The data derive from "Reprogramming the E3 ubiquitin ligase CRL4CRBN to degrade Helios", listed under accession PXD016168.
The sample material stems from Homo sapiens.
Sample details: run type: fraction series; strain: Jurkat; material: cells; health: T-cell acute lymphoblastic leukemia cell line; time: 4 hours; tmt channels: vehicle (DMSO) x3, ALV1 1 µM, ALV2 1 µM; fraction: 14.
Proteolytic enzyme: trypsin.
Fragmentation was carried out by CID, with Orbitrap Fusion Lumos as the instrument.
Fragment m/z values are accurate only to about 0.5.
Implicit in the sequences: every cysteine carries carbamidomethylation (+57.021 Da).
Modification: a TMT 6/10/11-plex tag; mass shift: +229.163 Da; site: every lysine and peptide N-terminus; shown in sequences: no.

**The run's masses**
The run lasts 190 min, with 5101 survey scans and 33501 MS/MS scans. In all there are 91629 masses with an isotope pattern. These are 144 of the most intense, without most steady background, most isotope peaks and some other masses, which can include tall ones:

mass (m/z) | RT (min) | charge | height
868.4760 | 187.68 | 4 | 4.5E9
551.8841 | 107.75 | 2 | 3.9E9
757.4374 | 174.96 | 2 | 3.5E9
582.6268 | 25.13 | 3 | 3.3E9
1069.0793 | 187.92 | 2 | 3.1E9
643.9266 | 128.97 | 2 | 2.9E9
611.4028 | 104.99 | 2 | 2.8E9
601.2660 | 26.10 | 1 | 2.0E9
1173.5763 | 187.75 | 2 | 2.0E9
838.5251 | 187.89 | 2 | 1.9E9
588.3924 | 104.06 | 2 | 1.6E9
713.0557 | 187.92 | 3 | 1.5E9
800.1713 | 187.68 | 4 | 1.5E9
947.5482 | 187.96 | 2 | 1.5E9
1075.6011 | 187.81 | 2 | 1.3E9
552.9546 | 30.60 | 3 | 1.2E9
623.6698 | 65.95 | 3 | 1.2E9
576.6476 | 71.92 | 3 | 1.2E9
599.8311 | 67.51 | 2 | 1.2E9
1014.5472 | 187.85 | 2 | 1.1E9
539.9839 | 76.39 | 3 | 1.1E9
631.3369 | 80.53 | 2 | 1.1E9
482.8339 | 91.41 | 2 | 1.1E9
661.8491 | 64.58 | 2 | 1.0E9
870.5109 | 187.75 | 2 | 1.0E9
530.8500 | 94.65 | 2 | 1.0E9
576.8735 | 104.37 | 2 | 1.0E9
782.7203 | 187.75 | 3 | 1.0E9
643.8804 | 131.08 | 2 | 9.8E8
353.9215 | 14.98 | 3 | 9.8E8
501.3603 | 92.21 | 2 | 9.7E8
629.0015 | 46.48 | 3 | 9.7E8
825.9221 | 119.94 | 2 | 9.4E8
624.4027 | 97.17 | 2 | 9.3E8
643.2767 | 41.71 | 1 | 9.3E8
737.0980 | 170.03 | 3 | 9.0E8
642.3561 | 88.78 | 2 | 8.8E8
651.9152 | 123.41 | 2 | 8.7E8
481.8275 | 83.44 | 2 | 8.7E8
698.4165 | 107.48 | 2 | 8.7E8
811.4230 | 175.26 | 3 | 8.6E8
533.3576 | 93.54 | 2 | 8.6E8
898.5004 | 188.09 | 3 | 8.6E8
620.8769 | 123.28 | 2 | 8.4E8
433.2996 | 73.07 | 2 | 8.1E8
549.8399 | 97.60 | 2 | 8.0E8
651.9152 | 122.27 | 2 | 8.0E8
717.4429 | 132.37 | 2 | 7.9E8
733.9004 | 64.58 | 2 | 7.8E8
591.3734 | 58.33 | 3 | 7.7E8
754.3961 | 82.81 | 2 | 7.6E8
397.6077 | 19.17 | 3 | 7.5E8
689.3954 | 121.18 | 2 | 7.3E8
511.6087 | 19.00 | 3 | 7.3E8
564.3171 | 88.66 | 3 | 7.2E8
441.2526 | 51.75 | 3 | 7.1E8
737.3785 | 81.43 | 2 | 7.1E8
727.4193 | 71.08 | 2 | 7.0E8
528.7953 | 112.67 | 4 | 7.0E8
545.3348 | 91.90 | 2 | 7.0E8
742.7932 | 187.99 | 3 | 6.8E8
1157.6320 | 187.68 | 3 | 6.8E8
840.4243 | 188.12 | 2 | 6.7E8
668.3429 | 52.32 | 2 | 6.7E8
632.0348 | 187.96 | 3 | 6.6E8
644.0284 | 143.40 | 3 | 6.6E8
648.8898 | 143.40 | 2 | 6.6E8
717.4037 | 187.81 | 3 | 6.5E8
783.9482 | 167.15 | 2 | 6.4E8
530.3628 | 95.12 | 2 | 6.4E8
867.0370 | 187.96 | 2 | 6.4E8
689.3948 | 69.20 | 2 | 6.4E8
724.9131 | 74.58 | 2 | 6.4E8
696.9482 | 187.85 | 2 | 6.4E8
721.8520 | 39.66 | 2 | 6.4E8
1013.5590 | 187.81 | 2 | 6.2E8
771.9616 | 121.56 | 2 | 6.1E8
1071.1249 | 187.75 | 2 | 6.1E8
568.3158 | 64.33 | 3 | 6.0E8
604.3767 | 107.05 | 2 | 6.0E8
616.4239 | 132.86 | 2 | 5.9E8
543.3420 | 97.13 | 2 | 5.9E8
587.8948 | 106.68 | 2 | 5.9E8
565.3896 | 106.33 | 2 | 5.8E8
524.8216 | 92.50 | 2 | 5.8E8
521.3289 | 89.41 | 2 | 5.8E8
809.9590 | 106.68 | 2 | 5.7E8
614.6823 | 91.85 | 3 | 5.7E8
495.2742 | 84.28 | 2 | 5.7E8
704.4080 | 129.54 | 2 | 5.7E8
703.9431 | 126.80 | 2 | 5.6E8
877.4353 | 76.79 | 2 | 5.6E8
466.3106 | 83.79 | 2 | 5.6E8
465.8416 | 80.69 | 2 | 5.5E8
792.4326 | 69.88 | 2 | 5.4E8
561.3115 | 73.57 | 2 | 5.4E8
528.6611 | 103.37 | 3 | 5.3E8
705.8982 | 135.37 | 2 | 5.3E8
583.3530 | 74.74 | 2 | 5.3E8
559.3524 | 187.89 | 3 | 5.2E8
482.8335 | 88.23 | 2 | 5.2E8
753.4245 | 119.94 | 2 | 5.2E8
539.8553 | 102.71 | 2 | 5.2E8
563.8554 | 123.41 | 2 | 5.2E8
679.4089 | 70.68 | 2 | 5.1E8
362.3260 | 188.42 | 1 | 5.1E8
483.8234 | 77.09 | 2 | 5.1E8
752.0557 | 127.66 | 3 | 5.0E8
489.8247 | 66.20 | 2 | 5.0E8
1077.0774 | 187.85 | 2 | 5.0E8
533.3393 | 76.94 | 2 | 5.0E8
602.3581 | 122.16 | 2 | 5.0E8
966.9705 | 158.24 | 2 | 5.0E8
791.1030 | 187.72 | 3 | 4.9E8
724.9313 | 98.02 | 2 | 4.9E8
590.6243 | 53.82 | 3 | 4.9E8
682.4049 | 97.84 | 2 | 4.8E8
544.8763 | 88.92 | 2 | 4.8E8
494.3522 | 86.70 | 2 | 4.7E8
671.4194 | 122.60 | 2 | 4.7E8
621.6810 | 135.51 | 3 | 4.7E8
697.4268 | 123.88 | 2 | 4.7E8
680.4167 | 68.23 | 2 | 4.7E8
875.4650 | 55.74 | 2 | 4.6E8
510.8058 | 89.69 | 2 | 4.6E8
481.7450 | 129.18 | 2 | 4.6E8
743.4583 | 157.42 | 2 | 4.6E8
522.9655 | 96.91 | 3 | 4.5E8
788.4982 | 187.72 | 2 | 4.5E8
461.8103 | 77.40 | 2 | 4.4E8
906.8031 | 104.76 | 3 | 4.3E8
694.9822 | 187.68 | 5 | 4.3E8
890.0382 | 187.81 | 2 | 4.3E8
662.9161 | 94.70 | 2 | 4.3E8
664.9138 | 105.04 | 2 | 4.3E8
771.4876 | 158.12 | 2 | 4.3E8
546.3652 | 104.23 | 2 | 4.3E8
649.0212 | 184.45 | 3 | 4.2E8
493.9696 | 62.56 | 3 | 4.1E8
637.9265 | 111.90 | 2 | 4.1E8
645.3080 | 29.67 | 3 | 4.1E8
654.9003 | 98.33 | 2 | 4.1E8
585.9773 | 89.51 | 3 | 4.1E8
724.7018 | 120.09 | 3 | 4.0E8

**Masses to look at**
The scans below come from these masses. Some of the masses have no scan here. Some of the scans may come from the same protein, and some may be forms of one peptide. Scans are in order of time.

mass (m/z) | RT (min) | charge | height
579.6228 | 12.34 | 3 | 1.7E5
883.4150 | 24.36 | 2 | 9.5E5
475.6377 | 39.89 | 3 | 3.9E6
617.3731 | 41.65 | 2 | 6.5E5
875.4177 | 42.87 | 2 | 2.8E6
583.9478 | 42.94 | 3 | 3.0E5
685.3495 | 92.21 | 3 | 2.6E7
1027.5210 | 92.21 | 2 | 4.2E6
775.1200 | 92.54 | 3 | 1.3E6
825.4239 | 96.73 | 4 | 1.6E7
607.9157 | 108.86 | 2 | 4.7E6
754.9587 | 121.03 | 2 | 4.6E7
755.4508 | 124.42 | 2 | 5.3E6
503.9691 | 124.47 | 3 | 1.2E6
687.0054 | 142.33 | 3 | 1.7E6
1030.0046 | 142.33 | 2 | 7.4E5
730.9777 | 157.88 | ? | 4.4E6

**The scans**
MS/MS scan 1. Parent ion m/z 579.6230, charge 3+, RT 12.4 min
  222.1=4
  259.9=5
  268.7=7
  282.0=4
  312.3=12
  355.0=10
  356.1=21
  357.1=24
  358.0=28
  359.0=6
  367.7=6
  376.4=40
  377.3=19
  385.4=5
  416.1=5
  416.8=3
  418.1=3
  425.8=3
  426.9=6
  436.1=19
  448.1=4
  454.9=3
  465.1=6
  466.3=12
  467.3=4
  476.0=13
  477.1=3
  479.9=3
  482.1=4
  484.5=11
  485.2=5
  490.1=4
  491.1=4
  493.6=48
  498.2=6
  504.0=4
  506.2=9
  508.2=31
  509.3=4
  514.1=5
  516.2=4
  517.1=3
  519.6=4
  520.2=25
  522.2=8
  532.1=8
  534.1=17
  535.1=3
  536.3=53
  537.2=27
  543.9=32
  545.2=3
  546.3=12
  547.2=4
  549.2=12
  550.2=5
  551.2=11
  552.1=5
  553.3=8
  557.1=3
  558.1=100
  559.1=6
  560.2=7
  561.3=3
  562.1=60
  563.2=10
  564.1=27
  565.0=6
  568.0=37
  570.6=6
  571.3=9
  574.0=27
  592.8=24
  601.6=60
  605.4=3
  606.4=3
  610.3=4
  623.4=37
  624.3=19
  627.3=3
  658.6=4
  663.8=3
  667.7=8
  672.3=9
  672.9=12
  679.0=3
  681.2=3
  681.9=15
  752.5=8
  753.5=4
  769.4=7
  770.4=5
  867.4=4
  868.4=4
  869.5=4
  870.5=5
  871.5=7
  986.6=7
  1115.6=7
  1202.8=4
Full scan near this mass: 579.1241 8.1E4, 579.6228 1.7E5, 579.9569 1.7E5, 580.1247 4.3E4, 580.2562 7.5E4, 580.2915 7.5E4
What each peak is: 376.4 y1 +K, 536.3 y2 +C, 623.4 y3 +S, 312.3 y3²⁺, 752.5 y4 +E, 867.4 y5 +D, 592.8 y8²⁺ +SET, 466.3 b2 +HV, 553.3 b3 +S, 769.4 b5 +SE, 385.4 b5²⁺, 870.5 b6 +T, 436.1 b6²⁺, 493.6 b7²⁺ +D, 558.1 b8²⁺ +E, 601.6 b9²⁺ +S, 605.4 y3-H2O, 672.3 b10-H2O²⁺, 484.5 b7-H2O²⁺ or y6²⁺, 549.2 y7²⁺ or b8-H2O²⁺, 574.0 prec-H2O³⁺, 467.3 b2 iso1, 624.3 y3 iso1, 753.5 y4 iso1
Likeliest peptide: HVSSETDESCK
Estimated confidence: 99%
Next best: none

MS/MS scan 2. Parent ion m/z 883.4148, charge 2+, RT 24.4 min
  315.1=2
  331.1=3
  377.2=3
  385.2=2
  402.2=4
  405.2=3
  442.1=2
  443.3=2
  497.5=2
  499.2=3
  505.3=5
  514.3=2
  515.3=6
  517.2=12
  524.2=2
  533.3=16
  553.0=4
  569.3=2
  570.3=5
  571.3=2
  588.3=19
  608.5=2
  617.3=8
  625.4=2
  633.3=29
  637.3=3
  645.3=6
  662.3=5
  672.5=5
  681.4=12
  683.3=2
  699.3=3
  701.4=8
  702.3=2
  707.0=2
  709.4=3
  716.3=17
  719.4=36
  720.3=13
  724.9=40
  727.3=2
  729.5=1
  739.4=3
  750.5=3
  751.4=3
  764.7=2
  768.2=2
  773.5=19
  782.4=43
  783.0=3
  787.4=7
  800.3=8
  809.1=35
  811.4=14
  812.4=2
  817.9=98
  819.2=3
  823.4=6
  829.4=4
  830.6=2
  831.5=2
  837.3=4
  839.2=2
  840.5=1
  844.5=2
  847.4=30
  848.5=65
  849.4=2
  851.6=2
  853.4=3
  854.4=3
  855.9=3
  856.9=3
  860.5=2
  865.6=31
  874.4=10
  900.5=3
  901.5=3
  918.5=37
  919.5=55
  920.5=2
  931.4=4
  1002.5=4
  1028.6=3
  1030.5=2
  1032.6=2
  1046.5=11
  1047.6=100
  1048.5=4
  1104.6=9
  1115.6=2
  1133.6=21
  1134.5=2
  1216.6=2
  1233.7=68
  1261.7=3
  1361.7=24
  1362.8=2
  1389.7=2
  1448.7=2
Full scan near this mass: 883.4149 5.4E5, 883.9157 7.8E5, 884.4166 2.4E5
What each peak is: 405.2 y4, 533.3 y5 +Q, 662.3 y6 +E, 719.4 y7 +G, 847.4 y8 +Q, 918.5 y9 +A, 1046.5 y10 +Q, 1133.6 y11 +S, 1261.7 y12 +Q, 377.2 b1 +M[Oxidation], 505.3 b2 +Q, 633.3 b3 +Q, 848.5 b5 +SQ, 919.5 b6 +A, 1047.6 b7 +Q, 1104.6 b8 +G, 1233.7 b9 +E, 1361.7 b10 +Q, 1448.7 b11 +S, 515.3 y5-H2O, 645.3 y6-NH3, 701.4 y7-H2O, 829.4 y8-H2O, 900.5 y9-H2O, 1028.6 y10-H2O, 1115.6 y11-H2O, 1030.5 b7-NH3, 874.4 prec-H2O²⁺, 849.4 b5 iso1, 920.5 b6 iso1, 1048.5 b7 iso1, 1134.5 y11 iso1, 1362.8 b10 iso1
Likeliest peptide: M[Oxidation]QQSQAQGEQSDAL
Estimated confidence: 99%
Next best: none

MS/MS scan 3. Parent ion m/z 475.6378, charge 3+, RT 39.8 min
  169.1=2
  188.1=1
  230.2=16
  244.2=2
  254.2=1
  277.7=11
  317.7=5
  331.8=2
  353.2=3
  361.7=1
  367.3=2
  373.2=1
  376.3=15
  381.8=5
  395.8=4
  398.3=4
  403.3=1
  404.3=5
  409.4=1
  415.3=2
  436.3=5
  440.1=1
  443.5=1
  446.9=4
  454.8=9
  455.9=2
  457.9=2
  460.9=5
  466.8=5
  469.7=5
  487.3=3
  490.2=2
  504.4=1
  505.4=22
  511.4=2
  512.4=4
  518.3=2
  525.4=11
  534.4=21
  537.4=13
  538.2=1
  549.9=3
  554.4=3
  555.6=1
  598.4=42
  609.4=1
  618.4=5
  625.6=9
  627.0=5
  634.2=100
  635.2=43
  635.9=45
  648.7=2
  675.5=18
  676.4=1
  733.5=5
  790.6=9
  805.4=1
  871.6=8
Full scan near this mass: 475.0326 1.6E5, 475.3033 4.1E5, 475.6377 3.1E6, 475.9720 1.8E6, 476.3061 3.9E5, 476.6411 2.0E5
What each peak is: 376.3 y1 +K, 505.4 y2 +E, 618.4 y3 +I, 675.5 y4 +G, 871.6 y6 +PV, 436.3 y6²⁺, 549.9 y8²⁺ +AR, 398.3 b2 +PA, 554.4 b3 +R, 277.7 b3²⁺, 404.3 b6²⁺ +PVG, 460.9 b7²⁺ +I, 525.4 b8²⁺ +E, 487.3 y2-H2O, 537.4 b3-NH3, 733.5 b5-NH3, 790.6 b6-NH3, 538.2 b3-NH3 iso1, 555.6 b3 iso1, 676.4 y4 iso1
Likeliest peptide: PARPVGIEK
Estimated confidence: 99%
Next best: none

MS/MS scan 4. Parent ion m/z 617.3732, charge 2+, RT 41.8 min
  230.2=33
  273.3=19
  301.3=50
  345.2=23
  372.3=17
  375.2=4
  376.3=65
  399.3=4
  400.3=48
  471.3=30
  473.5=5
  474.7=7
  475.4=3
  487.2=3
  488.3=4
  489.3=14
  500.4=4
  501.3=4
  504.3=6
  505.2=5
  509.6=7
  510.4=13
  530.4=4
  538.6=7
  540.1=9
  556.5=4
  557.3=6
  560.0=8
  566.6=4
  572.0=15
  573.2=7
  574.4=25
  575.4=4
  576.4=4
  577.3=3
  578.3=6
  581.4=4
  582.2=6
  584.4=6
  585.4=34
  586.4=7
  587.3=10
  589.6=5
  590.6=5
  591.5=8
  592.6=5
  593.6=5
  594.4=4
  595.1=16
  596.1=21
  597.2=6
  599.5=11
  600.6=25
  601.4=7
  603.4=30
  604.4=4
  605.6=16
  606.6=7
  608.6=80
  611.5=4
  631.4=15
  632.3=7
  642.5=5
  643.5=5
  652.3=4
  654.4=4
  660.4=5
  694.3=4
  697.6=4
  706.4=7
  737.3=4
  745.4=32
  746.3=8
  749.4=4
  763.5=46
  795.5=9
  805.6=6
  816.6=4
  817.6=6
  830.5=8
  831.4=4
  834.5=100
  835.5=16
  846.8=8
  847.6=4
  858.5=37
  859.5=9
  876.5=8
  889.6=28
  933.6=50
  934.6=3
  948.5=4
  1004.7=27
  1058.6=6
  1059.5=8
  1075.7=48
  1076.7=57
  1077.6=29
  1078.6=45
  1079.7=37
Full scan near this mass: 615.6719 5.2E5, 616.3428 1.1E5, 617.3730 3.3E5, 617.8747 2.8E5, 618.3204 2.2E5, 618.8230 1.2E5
What each peak is: 376.3 y1 +K, 489.3 y2 +I, 603.4 y3 +N, 763.5 y4 +C, 834.5 y5 +A, 933.6 y6 +V, 301.3 b1 +A, 400.3 b2 +V, 471.3 b3 +A, 631.4 b4 +C, 745.4 b5 +N, 858.5 b6 +I, 585.4 y3-H2O, 273.3 a1, 372.3 a2, 830.5 a6, 608.6 prec-H2O²⁺, 604.4 y3 iso1, 632.3 b4 iso1, 746.3 b5 iso1, 835.5 y5 iso1, 859.5 b6 iso1, 934.6 y6 iso1
Likeliest peptide: AVACNIK
Estimated confidence: 99%
Next best: none

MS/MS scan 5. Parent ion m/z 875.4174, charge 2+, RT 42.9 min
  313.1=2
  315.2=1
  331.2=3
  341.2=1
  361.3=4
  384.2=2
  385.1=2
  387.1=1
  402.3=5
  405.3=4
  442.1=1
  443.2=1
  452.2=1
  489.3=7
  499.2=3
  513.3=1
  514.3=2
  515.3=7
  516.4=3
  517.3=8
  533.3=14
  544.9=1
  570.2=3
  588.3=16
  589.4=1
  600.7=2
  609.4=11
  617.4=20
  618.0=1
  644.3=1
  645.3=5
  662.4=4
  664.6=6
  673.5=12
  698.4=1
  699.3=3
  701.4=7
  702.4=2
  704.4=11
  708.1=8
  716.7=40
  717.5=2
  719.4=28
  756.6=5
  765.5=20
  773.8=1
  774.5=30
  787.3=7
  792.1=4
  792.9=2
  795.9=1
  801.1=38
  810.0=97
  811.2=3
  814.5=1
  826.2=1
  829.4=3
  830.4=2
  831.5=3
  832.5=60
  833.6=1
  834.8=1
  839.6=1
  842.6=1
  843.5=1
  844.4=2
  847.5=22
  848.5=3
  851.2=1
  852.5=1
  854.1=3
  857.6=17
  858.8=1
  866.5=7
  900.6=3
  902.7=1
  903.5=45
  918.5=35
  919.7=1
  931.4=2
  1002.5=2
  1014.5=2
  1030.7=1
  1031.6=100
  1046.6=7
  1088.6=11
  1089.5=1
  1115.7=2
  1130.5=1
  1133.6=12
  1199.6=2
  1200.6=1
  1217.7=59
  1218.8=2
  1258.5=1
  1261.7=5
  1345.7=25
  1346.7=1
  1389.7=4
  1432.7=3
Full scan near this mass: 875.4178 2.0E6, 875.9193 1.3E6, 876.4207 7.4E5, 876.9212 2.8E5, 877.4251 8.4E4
Against scan 2, this peptide measures about 15.99 Da lighter. Shared peaks include scan 2's y5, y6, y7, y8, y9, y10, y11 and y12. Shifted by that mass: that scan's b1 to 361.3, b2 to 489.3, b3 to 617.4, b5 to 832.5, b6 to 903.5.
What each peak is: 405.3 y4, 533.3 y5 +Q, 662.4 y6 +E, 719.4 y7 +G, 847.5 y8 +Q, 918.5 y9 +A, 1046.6 y10 +Q, 1133.6 y11 +S, 1261.7 y12 +Q, 1389.7 y13 +Q, 361.3 b1 +M, 489.3 b2 +Q, 617.4 b3 +Q, 704.4 b4 +S, 832.5 b5 +Q, 903.5 b6 +A, 1031.6 b7 +Q, 1088.6 b8 +G, 1217.7 b9 +E, 1345.7 b10 +Q, 1432.7 b11 +S, 515.3 y5-H2O, 645.3 y6-NH3, 701.4 y7-H2O, 829.4 y8-H2O, 900.6 y9-H2O, 866.5 prec-H2O²⁺, 833.6 b5 iso1, 848.5 y8 iso1, 919.7 y9 iso1, 1089.5 b8 iso1, 1218.8 b9 iso1, 1346.7 b10 iso1
Likeliest peptide: MQQSQAQGEQSDAL
Estimated confidence: 99%
Next best: none

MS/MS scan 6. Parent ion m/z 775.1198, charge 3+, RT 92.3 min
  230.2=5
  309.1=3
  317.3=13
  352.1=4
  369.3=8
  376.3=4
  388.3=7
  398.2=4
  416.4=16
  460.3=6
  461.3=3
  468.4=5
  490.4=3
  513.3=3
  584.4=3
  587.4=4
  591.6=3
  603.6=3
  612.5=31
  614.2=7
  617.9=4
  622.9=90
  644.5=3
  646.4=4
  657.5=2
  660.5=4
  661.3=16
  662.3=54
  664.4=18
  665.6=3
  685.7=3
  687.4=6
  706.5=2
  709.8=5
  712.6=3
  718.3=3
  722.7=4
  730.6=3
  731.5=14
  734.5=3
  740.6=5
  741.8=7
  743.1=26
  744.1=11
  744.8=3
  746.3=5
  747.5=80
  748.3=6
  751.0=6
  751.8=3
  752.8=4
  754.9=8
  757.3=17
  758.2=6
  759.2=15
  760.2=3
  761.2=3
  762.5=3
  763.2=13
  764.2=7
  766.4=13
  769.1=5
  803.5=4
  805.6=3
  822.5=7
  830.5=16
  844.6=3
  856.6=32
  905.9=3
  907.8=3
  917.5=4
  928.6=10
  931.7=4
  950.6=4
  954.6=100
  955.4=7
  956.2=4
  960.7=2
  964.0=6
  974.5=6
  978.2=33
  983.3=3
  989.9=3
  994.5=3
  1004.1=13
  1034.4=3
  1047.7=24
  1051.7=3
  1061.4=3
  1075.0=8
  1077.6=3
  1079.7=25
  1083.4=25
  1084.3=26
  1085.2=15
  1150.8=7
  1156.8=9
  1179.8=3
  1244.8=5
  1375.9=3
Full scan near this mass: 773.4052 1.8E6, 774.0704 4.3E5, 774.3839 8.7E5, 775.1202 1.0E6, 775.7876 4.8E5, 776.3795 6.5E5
What each peak is: 369.3 y3 +PPR, 468.4 y4 +V, 664.4 y6 +PV, 587.4 y10²⁺, 1244.8 y11 +A, 622.9 y11²⁺, 687.4 y12²⁺ +E, 856.6 y15²⁺ +PLQ, 954.6 y17²⁺ +PV, 1004.1 y18²⁺ +V, 317.3 b1 +S, 416.4 b2 +V, 513.3 b3 +P, 612.5 b4 +V, 822.5 b6 +PL, 950.6 b7 +Q, 1079.7 b8 +E, 1150.8 b9 +A, 1375.9 b11 +PQ, 830.5 b13²⁺ +QR, 928.6 b15²⁺ +PV, 978.2 b16²⁺ +V, 1075.0 b18²⁺ +PP, 931.7 y8-NH3, 1156.8 y10-NH3, 665.6 y6 iso1
Likeliest peptide: SVPVPLQEAPQQRPVVPPR
Estimated confidence: 99%
Next best: none

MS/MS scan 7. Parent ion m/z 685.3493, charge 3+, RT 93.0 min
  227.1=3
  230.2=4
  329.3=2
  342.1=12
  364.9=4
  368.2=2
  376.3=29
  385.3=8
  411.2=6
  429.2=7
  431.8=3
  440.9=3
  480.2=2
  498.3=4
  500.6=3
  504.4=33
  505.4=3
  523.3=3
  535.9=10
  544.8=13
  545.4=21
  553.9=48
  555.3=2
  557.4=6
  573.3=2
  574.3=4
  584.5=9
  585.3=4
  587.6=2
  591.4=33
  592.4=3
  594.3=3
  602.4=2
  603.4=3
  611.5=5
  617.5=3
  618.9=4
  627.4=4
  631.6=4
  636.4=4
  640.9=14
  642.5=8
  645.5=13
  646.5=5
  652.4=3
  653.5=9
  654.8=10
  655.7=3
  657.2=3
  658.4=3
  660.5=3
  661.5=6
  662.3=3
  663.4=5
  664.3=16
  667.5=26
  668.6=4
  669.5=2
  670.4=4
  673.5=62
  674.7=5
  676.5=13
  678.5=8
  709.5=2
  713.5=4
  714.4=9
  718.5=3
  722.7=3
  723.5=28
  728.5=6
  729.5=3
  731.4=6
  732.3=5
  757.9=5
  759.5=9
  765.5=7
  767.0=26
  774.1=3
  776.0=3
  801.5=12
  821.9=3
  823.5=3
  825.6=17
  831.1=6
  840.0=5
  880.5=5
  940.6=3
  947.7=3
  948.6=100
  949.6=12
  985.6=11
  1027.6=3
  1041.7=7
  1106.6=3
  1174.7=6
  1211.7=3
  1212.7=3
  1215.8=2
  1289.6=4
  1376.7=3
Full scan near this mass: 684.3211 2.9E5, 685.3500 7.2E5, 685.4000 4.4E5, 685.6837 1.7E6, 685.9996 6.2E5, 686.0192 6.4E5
What each peak is: 376.3 y1 +K, 504.4 y2 +Q, 591.4 y3 +S, 678.5 y4 +S, 765.5 y5 +S, 880.5 y6 +D, 1106.6 y8 +PE, 553.9 y8²⁺, 627.4 y9²⁺ +F, 557.4 b3 +LVD, 801.5 b5 +ED, 948.6 b6 +F, 523.3 b7²⁺ +P, 1174.7 b8 +E, 1289.6 b9 +D, 645.5 b9²⁺, 1376.7 b10 +S, 660.5 y4-H2O, 544.8 y8-H2O²⁺, 1027.6 b7-H2O, 723.5 b11-H2O²⁺, 767.0 b12-H2O²⁺, 592.4 y3 iso1, 949.6 b6 iso1
Likeliest peptide: LVDEDFPEDSSSQK
Estimated confidence: 99%
Next best: none

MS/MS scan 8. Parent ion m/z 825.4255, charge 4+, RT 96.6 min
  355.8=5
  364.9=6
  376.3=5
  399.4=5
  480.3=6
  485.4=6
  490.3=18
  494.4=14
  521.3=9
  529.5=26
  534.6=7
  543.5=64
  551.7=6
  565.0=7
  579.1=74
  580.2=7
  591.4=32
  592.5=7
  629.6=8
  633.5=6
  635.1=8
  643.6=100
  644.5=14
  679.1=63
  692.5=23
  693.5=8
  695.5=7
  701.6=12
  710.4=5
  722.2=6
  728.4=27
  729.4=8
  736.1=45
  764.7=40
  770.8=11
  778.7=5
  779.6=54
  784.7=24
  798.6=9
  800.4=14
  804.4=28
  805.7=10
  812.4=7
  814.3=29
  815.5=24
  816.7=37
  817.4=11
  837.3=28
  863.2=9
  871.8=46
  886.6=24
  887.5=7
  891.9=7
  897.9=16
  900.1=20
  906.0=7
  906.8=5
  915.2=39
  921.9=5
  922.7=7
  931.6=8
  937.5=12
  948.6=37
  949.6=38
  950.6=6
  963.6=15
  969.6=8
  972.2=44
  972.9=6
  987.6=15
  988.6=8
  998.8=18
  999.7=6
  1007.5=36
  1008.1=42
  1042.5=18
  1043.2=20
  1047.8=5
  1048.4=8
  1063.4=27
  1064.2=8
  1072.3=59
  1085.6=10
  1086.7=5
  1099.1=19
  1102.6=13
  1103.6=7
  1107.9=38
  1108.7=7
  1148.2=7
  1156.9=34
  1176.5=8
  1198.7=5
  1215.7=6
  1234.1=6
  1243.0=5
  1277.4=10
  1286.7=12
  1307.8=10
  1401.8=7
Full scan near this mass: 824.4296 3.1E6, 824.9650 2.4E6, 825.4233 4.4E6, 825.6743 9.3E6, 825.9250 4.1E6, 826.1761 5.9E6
What each peak is: 376.3 y1 +K, 490.3 y2 +N, 591.4 y3 +T, 728.4 y4 +H, 364.9 y4²⁺, 815.5 y5 +S, 987.6 y7 +TA, 494.4 y7²⁺, 1102.6 y8 +D, 1215.7 y9 +L, 701.6 y11²⁺ +DA, 779.6 y13²⁺ +GV, 837.3 y14²⁺ +D, 915.2 y16²⁺ +GV, 972.2 y17²⁺ +N, 1072.3 y19²⁺ +EA, 1107.9 y20²⁺ +A, 1176.5 y21²⁺ +H, 784.7 y21³⁺, 480.3 b2 +YS, 692.5 b4 +VL, 948.6 b6 +QQ, 1085.6 b7 +H, 543.5 b7²⁺, 579.1 b8²⁺ +A, 643.6 b9²⁺ +E, 679.1 b10²⁺ +A, 736.1 b11²⁺ +N, 764.7 b12²⁺ +G, 814.3 b13²⁺ +V, 871.8 b14²⁺ +D, 900.1 b15²⁺ +G, 949.6 b16²⁺ +V, 1042.5 b18²⁺ +DA, 1156.9 b20²⁺ +LD, 937.5 b25³⁺, 710.4 y4-H2O, 906.0 y16-H2O²⁺, 931.6 b6-NH3, 886.6 y6 or y15²⁺, 1007.5 y18²⁺ or b17²⁺, 592.5 y3 iso1, 693.5 b4 iso1, 729.4 y4 iso1, 988.6 y7 iso1, 1086.7 b7 iso1, 1103.6 y8 iso1
Likeliest peptide: YSVLQQHAEANGVDGVDALDTASHTNK
Estimated confidence: 99%
Next best: none

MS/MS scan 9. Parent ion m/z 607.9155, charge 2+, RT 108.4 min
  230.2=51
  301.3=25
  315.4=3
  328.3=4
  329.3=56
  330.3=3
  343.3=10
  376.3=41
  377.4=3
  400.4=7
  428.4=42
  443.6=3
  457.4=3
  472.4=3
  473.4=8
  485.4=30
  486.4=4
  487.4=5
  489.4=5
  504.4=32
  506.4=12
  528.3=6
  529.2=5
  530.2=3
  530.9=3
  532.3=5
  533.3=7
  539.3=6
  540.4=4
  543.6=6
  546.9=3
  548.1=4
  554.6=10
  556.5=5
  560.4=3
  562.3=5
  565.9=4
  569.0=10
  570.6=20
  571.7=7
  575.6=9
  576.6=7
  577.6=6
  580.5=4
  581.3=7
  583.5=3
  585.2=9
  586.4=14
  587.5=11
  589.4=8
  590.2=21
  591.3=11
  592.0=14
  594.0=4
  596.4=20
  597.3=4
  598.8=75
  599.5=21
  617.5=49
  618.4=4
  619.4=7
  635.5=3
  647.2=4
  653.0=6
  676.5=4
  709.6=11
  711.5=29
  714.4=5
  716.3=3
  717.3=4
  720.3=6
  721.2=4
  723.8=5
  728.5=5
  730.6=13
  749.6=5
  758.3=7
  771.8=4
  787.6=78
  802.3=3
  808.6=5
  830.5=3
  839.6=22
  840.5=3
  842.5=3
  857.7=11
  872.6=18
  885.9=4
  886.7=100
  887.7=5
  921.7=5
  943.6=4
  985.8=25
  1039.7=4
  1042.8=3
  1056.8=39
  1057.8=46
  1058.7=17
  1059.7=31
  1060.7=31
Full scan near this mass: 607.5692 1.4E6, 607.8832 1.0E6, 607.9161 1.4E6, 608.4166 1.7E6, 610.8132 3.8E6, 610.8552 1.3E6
What each peak is: 376.3 y1 +K, 504.4 y2 +Q, 617.5 y3 +L, 730.6 y4 +I, 787.6 y5 +G, 886.7 y6 +V, 329.3 b1 +V, 428.4 b2 +V, 485.4 b3 +G, 711.5 b5 +IL, 839.6 b6 +Q, 487.4 y2-NH3, 580.5 b4-H2O, 301.3 a1, 400.4 a2, 457.4 a3, 598.8 prec-H2O²⁺, 377.4 y1 iso1, 618.4 y3 iso1, 840.5 b6 iso1, 887.7 y6 iso1
Likeliest peptide: VVGILQK
Estimated confidence: 99%
Next best: none

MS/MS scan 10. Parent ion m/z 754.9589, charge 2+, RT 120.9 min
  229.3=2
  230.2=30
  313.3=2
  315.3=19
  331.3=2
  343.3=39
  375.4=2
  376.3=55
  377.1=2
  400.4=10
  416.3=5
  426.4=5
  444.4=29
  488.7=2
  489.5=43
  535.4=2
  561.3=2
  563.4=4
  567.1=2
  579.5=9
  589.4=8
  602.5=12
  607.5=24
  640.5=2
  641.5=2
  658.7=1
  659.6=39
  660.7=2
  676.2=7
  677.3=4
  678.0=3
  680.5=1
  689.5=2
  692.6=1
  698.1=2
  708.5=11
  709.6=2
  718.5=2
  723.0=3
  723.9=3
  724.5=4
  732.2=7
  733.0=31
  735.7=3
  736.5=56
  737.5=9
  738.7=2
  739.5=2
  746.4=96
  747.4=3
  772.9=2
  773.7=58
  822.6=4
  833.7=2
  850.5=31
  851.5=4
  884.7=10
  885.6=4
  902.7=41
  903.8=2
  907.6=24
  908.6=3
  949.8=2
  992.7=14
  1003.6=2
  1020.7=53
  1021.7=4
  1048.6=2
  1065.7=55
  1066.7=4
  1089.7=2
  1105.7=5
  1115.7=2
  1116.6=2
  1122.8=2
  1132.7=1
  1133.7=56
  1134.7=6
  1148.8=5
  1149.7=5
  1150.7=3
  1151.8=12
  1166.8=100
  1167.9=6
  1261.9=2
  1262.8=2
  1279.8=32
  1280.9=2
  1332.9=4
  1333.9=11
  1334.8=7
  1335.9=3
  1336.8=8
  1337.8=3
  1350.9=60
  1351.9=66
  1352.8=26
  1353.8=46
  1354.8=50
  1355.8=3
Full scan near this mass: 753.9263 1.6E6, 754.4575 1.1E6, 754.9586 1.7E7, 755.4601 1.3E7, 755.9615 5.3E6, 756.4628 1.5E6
What each peak is: 376.3 y1 +K, 489.5 y2 +L, 602.5 y3 +L, 659.6 y4 +G, 773.7 y5 +N, 902.7 y6 +E, 1065.7 y7 +Y, 1166.8 y8 +T, 343.3 b1 +L, 444.4 b2 +T, 607.5 b3 +Y, 736.5 b4 +E, 850.5 b5 +N, 907.6 b6 +G, 1020.7 b7 +L, 1133.7 b8 +L, 884.7 y6-H2O, 1048.6 y7-NH3, 1148.8 y8-H2O, 1149.7 y8-NH3, 426.4 b2-H2O, 589.4 b3-H2O, 718.5 b4-H2O, 1003.6 b7-NH3, 1115.7 b8-H2O, 1116.6 b8-NH3, 315.3 a1, 416.3 a2, 579.5 a3, 708.5 a4, 822.6 a5, 992.7 a7, 1105.7 a8, 746.4 prec-H2O²⁺, 377.1 y1 iso1, 660.7 y4 iso1, 737.5 b4 iso1, 851.5 b5 iso1, 903.8 y6 iso1, 908.6 b6 iso1, 1021.7 b7 iso1, 1066.7 y7 iso1, 1134.7 b8 iso1, 1150.7 y8-NH3 iso1, 1167.9 y8 iso1
Likeliest peptide: LTYENGLLK
Estimated confidence: 99%
Next best: none

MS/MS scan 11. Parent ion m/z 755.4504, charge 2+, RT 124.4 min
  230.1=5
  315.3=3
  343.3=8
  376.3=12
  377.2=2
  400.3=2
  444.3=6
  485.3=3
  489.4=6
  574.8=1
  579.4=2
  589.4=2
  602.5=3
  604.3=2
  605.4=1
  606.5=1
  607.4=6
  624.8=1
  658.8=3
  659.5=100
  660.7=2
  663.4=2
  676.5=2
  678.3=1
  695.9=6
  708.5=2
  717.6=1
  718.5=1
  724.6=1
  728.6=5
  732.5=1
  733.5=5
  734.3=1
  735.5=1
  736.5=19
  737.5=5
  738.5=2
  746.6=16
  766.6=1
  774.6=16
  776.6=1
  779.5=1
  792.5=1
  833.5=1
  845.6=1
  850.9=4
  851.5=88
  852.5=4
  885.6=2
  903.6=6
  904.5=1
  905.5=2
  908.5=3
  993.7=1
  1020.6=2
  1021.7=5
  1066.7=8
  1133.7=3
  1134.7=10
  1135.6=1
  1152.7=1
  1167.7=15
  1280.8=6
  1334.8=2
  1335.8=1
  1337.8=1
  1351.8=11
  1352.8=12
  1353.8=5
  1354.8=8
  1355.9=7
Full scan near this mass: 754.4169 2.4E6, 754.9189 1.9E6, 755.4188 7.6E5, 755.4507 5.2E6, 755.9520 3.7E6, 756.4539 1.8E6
Relative to scan 10, the neutral mass is about 0.98 Da heavier. Shared peaks include that scan's b1, b2, b3, b4, y1, y2, y3 and y4.
What each peak is: 376.3 y1 +K, 489.4 y2 +L, 602.5 y3 +L, 659.5 y4 +G, 774.6 y5 +N[Deamidated], 903.6 y6 +E, 1066.7 y7 +Y, 1167.7 y8 +T, 343.3 b1 +L, 444.3 b2 +T, 607.4 b3 +Y, 736.5 b4 +E, 851.5 b5 +N[Deamidated], 908.5 b6 +G, 1021.7 b7 +L, 1134.7 b8 +L, 885.6 y6-H2O, 315.3 a1, 708.5 a4, 746.6 prec-H2O²⁺, 377.2 y1 iso1, 660.7 y4 iso1, 737.5 b4 iso1, 852.5 b5 iso1, 904.5 y6 iso1, 1135.6 b8 iso1
Likeliest peptide: LTYEN[Deamidated]GLLK
Estimated confidence: 99%
Next best: none

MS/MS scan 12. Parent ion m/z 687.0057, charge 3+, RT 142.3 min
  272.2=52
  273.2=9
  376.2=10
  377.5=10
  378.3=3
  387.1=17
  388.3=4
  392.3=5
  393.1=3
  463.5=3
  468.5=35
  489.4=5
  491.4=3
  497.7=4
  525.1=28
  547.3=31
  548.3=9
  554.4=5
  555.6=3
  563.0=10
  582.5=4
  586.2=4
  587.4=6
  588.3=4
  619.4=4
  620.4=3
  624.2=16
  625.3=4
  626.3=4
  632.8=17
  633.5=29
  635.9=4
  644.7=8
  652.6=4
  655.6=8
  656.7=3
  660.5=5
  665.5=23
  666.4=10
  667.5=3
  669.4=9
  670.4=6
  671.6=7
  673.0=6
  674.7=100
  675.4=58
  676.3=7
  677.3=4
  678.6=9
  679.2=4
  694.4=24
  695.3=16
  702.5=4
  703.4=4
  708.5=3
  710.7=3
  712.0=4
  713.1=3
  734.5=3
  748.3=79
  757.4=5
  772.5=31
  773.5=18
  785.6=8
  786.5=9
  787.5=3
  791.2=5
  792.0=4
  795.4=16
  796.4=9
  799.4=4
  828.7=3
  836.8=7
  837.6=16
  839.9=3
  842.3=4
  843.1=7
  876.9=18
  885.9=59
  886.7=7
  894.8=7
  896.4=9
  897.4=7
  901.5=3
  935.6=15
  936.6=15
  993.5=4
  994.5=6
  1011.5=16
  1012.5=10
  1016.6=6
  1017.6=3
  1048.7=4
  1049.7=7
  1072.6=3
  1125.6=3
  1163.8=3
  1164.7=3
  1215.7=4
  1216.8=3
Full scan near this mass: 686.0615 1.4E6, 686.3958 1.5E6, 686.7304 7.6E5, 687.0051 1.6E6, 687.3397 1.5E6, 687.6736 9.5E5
What each peak is: 272.2 y2 +PR, 547.3 y4 +CD, 694.4 y5 +F, 795.4 y6 +T, 896.4 y7 +T, 1011.5 y8 +D, 563.0 y9²⁺ +L, 772.5 b5, 935.6 b6 +Y, 468.5 b6²⁺, 1048.7 b7 +L, 525.1 b7²⁺, 1163.8 b8 +D, 632.8 b9²⁺ +T, 624.2 b9-H2O²⁺, 674.7 b10-H2O²⁺, 548.3 y4 iso1, 773.5 b5 iso1, 796.4 y6 iso1, 1012.5 y8 iso1
Likeliest peptide: DIQSVYLDTTFCDPR
Estimated confidence: 99%
Next best: none

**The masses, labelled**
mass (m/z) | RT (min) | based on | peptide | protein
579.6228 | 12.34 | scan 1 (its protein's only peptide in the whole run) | HVSSETDESCK | RPRD1A (rests on one peptide)
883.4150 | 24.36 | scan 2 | M[Oxidation]QQSQAQGEQSDAL | SEPTIN1
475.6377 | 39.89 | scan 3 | PARPVGIEK | IGF2R
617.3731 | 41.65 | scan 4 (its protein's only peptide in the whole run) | AVACNIK | AKAP17A (rests on one peptide)
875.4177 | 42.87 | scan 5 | MQQSQAQGEQSDAL | SEPTIN1
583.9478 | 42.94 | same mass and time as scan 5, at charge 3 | MQQSQAQGEQSDAL | SEPTIN1
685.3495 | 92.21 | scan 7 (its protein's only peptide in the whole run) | LVDEDFPEDSSSQK | RIMOC1 (rests on one peptide)
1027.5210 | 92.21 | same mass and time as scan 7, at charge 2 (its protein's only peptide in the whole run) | LVDEDFPEDSSSQK | RIMOC1 (rests on one peptide)
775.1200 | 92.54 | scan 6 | SVPVPLQEAPQQRPVVPPR | SH3PXD2B
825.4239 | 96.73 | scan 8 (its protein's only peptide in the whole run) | YSVLQQHAEANGVDGVDALDTASHTNK | SORT1 (rests on one peptide)
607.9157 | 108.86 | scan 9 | VVGILQK | DIS3L
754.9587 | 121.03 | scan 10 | LTYENGLLK | IGF2R
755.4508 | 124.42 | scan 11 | LTYEN[Deamidated]GLLK | IGF2R
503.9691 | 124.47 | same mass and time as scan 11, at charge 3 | LTYEN[Deamidated]GLLK | IGF2R
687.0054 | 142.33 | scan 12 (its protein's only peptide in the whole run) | DIQSVYLDTTFCDPR | DCLRE1C (rests on one peptide)
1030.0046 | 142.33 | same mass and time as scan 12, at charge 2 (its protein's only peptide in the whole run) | DIQSVYLDTTFCDPR | DCLRE1C (rests on one peptide)
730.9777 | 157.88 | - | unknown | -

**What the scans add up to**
- Scans 3, 10 and 11: 2 peptides of Cation-independent mannose-6-phosphate receptor (IGF2R, P11717). These scans cover residues 1001-1009 and 1302-1310 of its 2491 residues.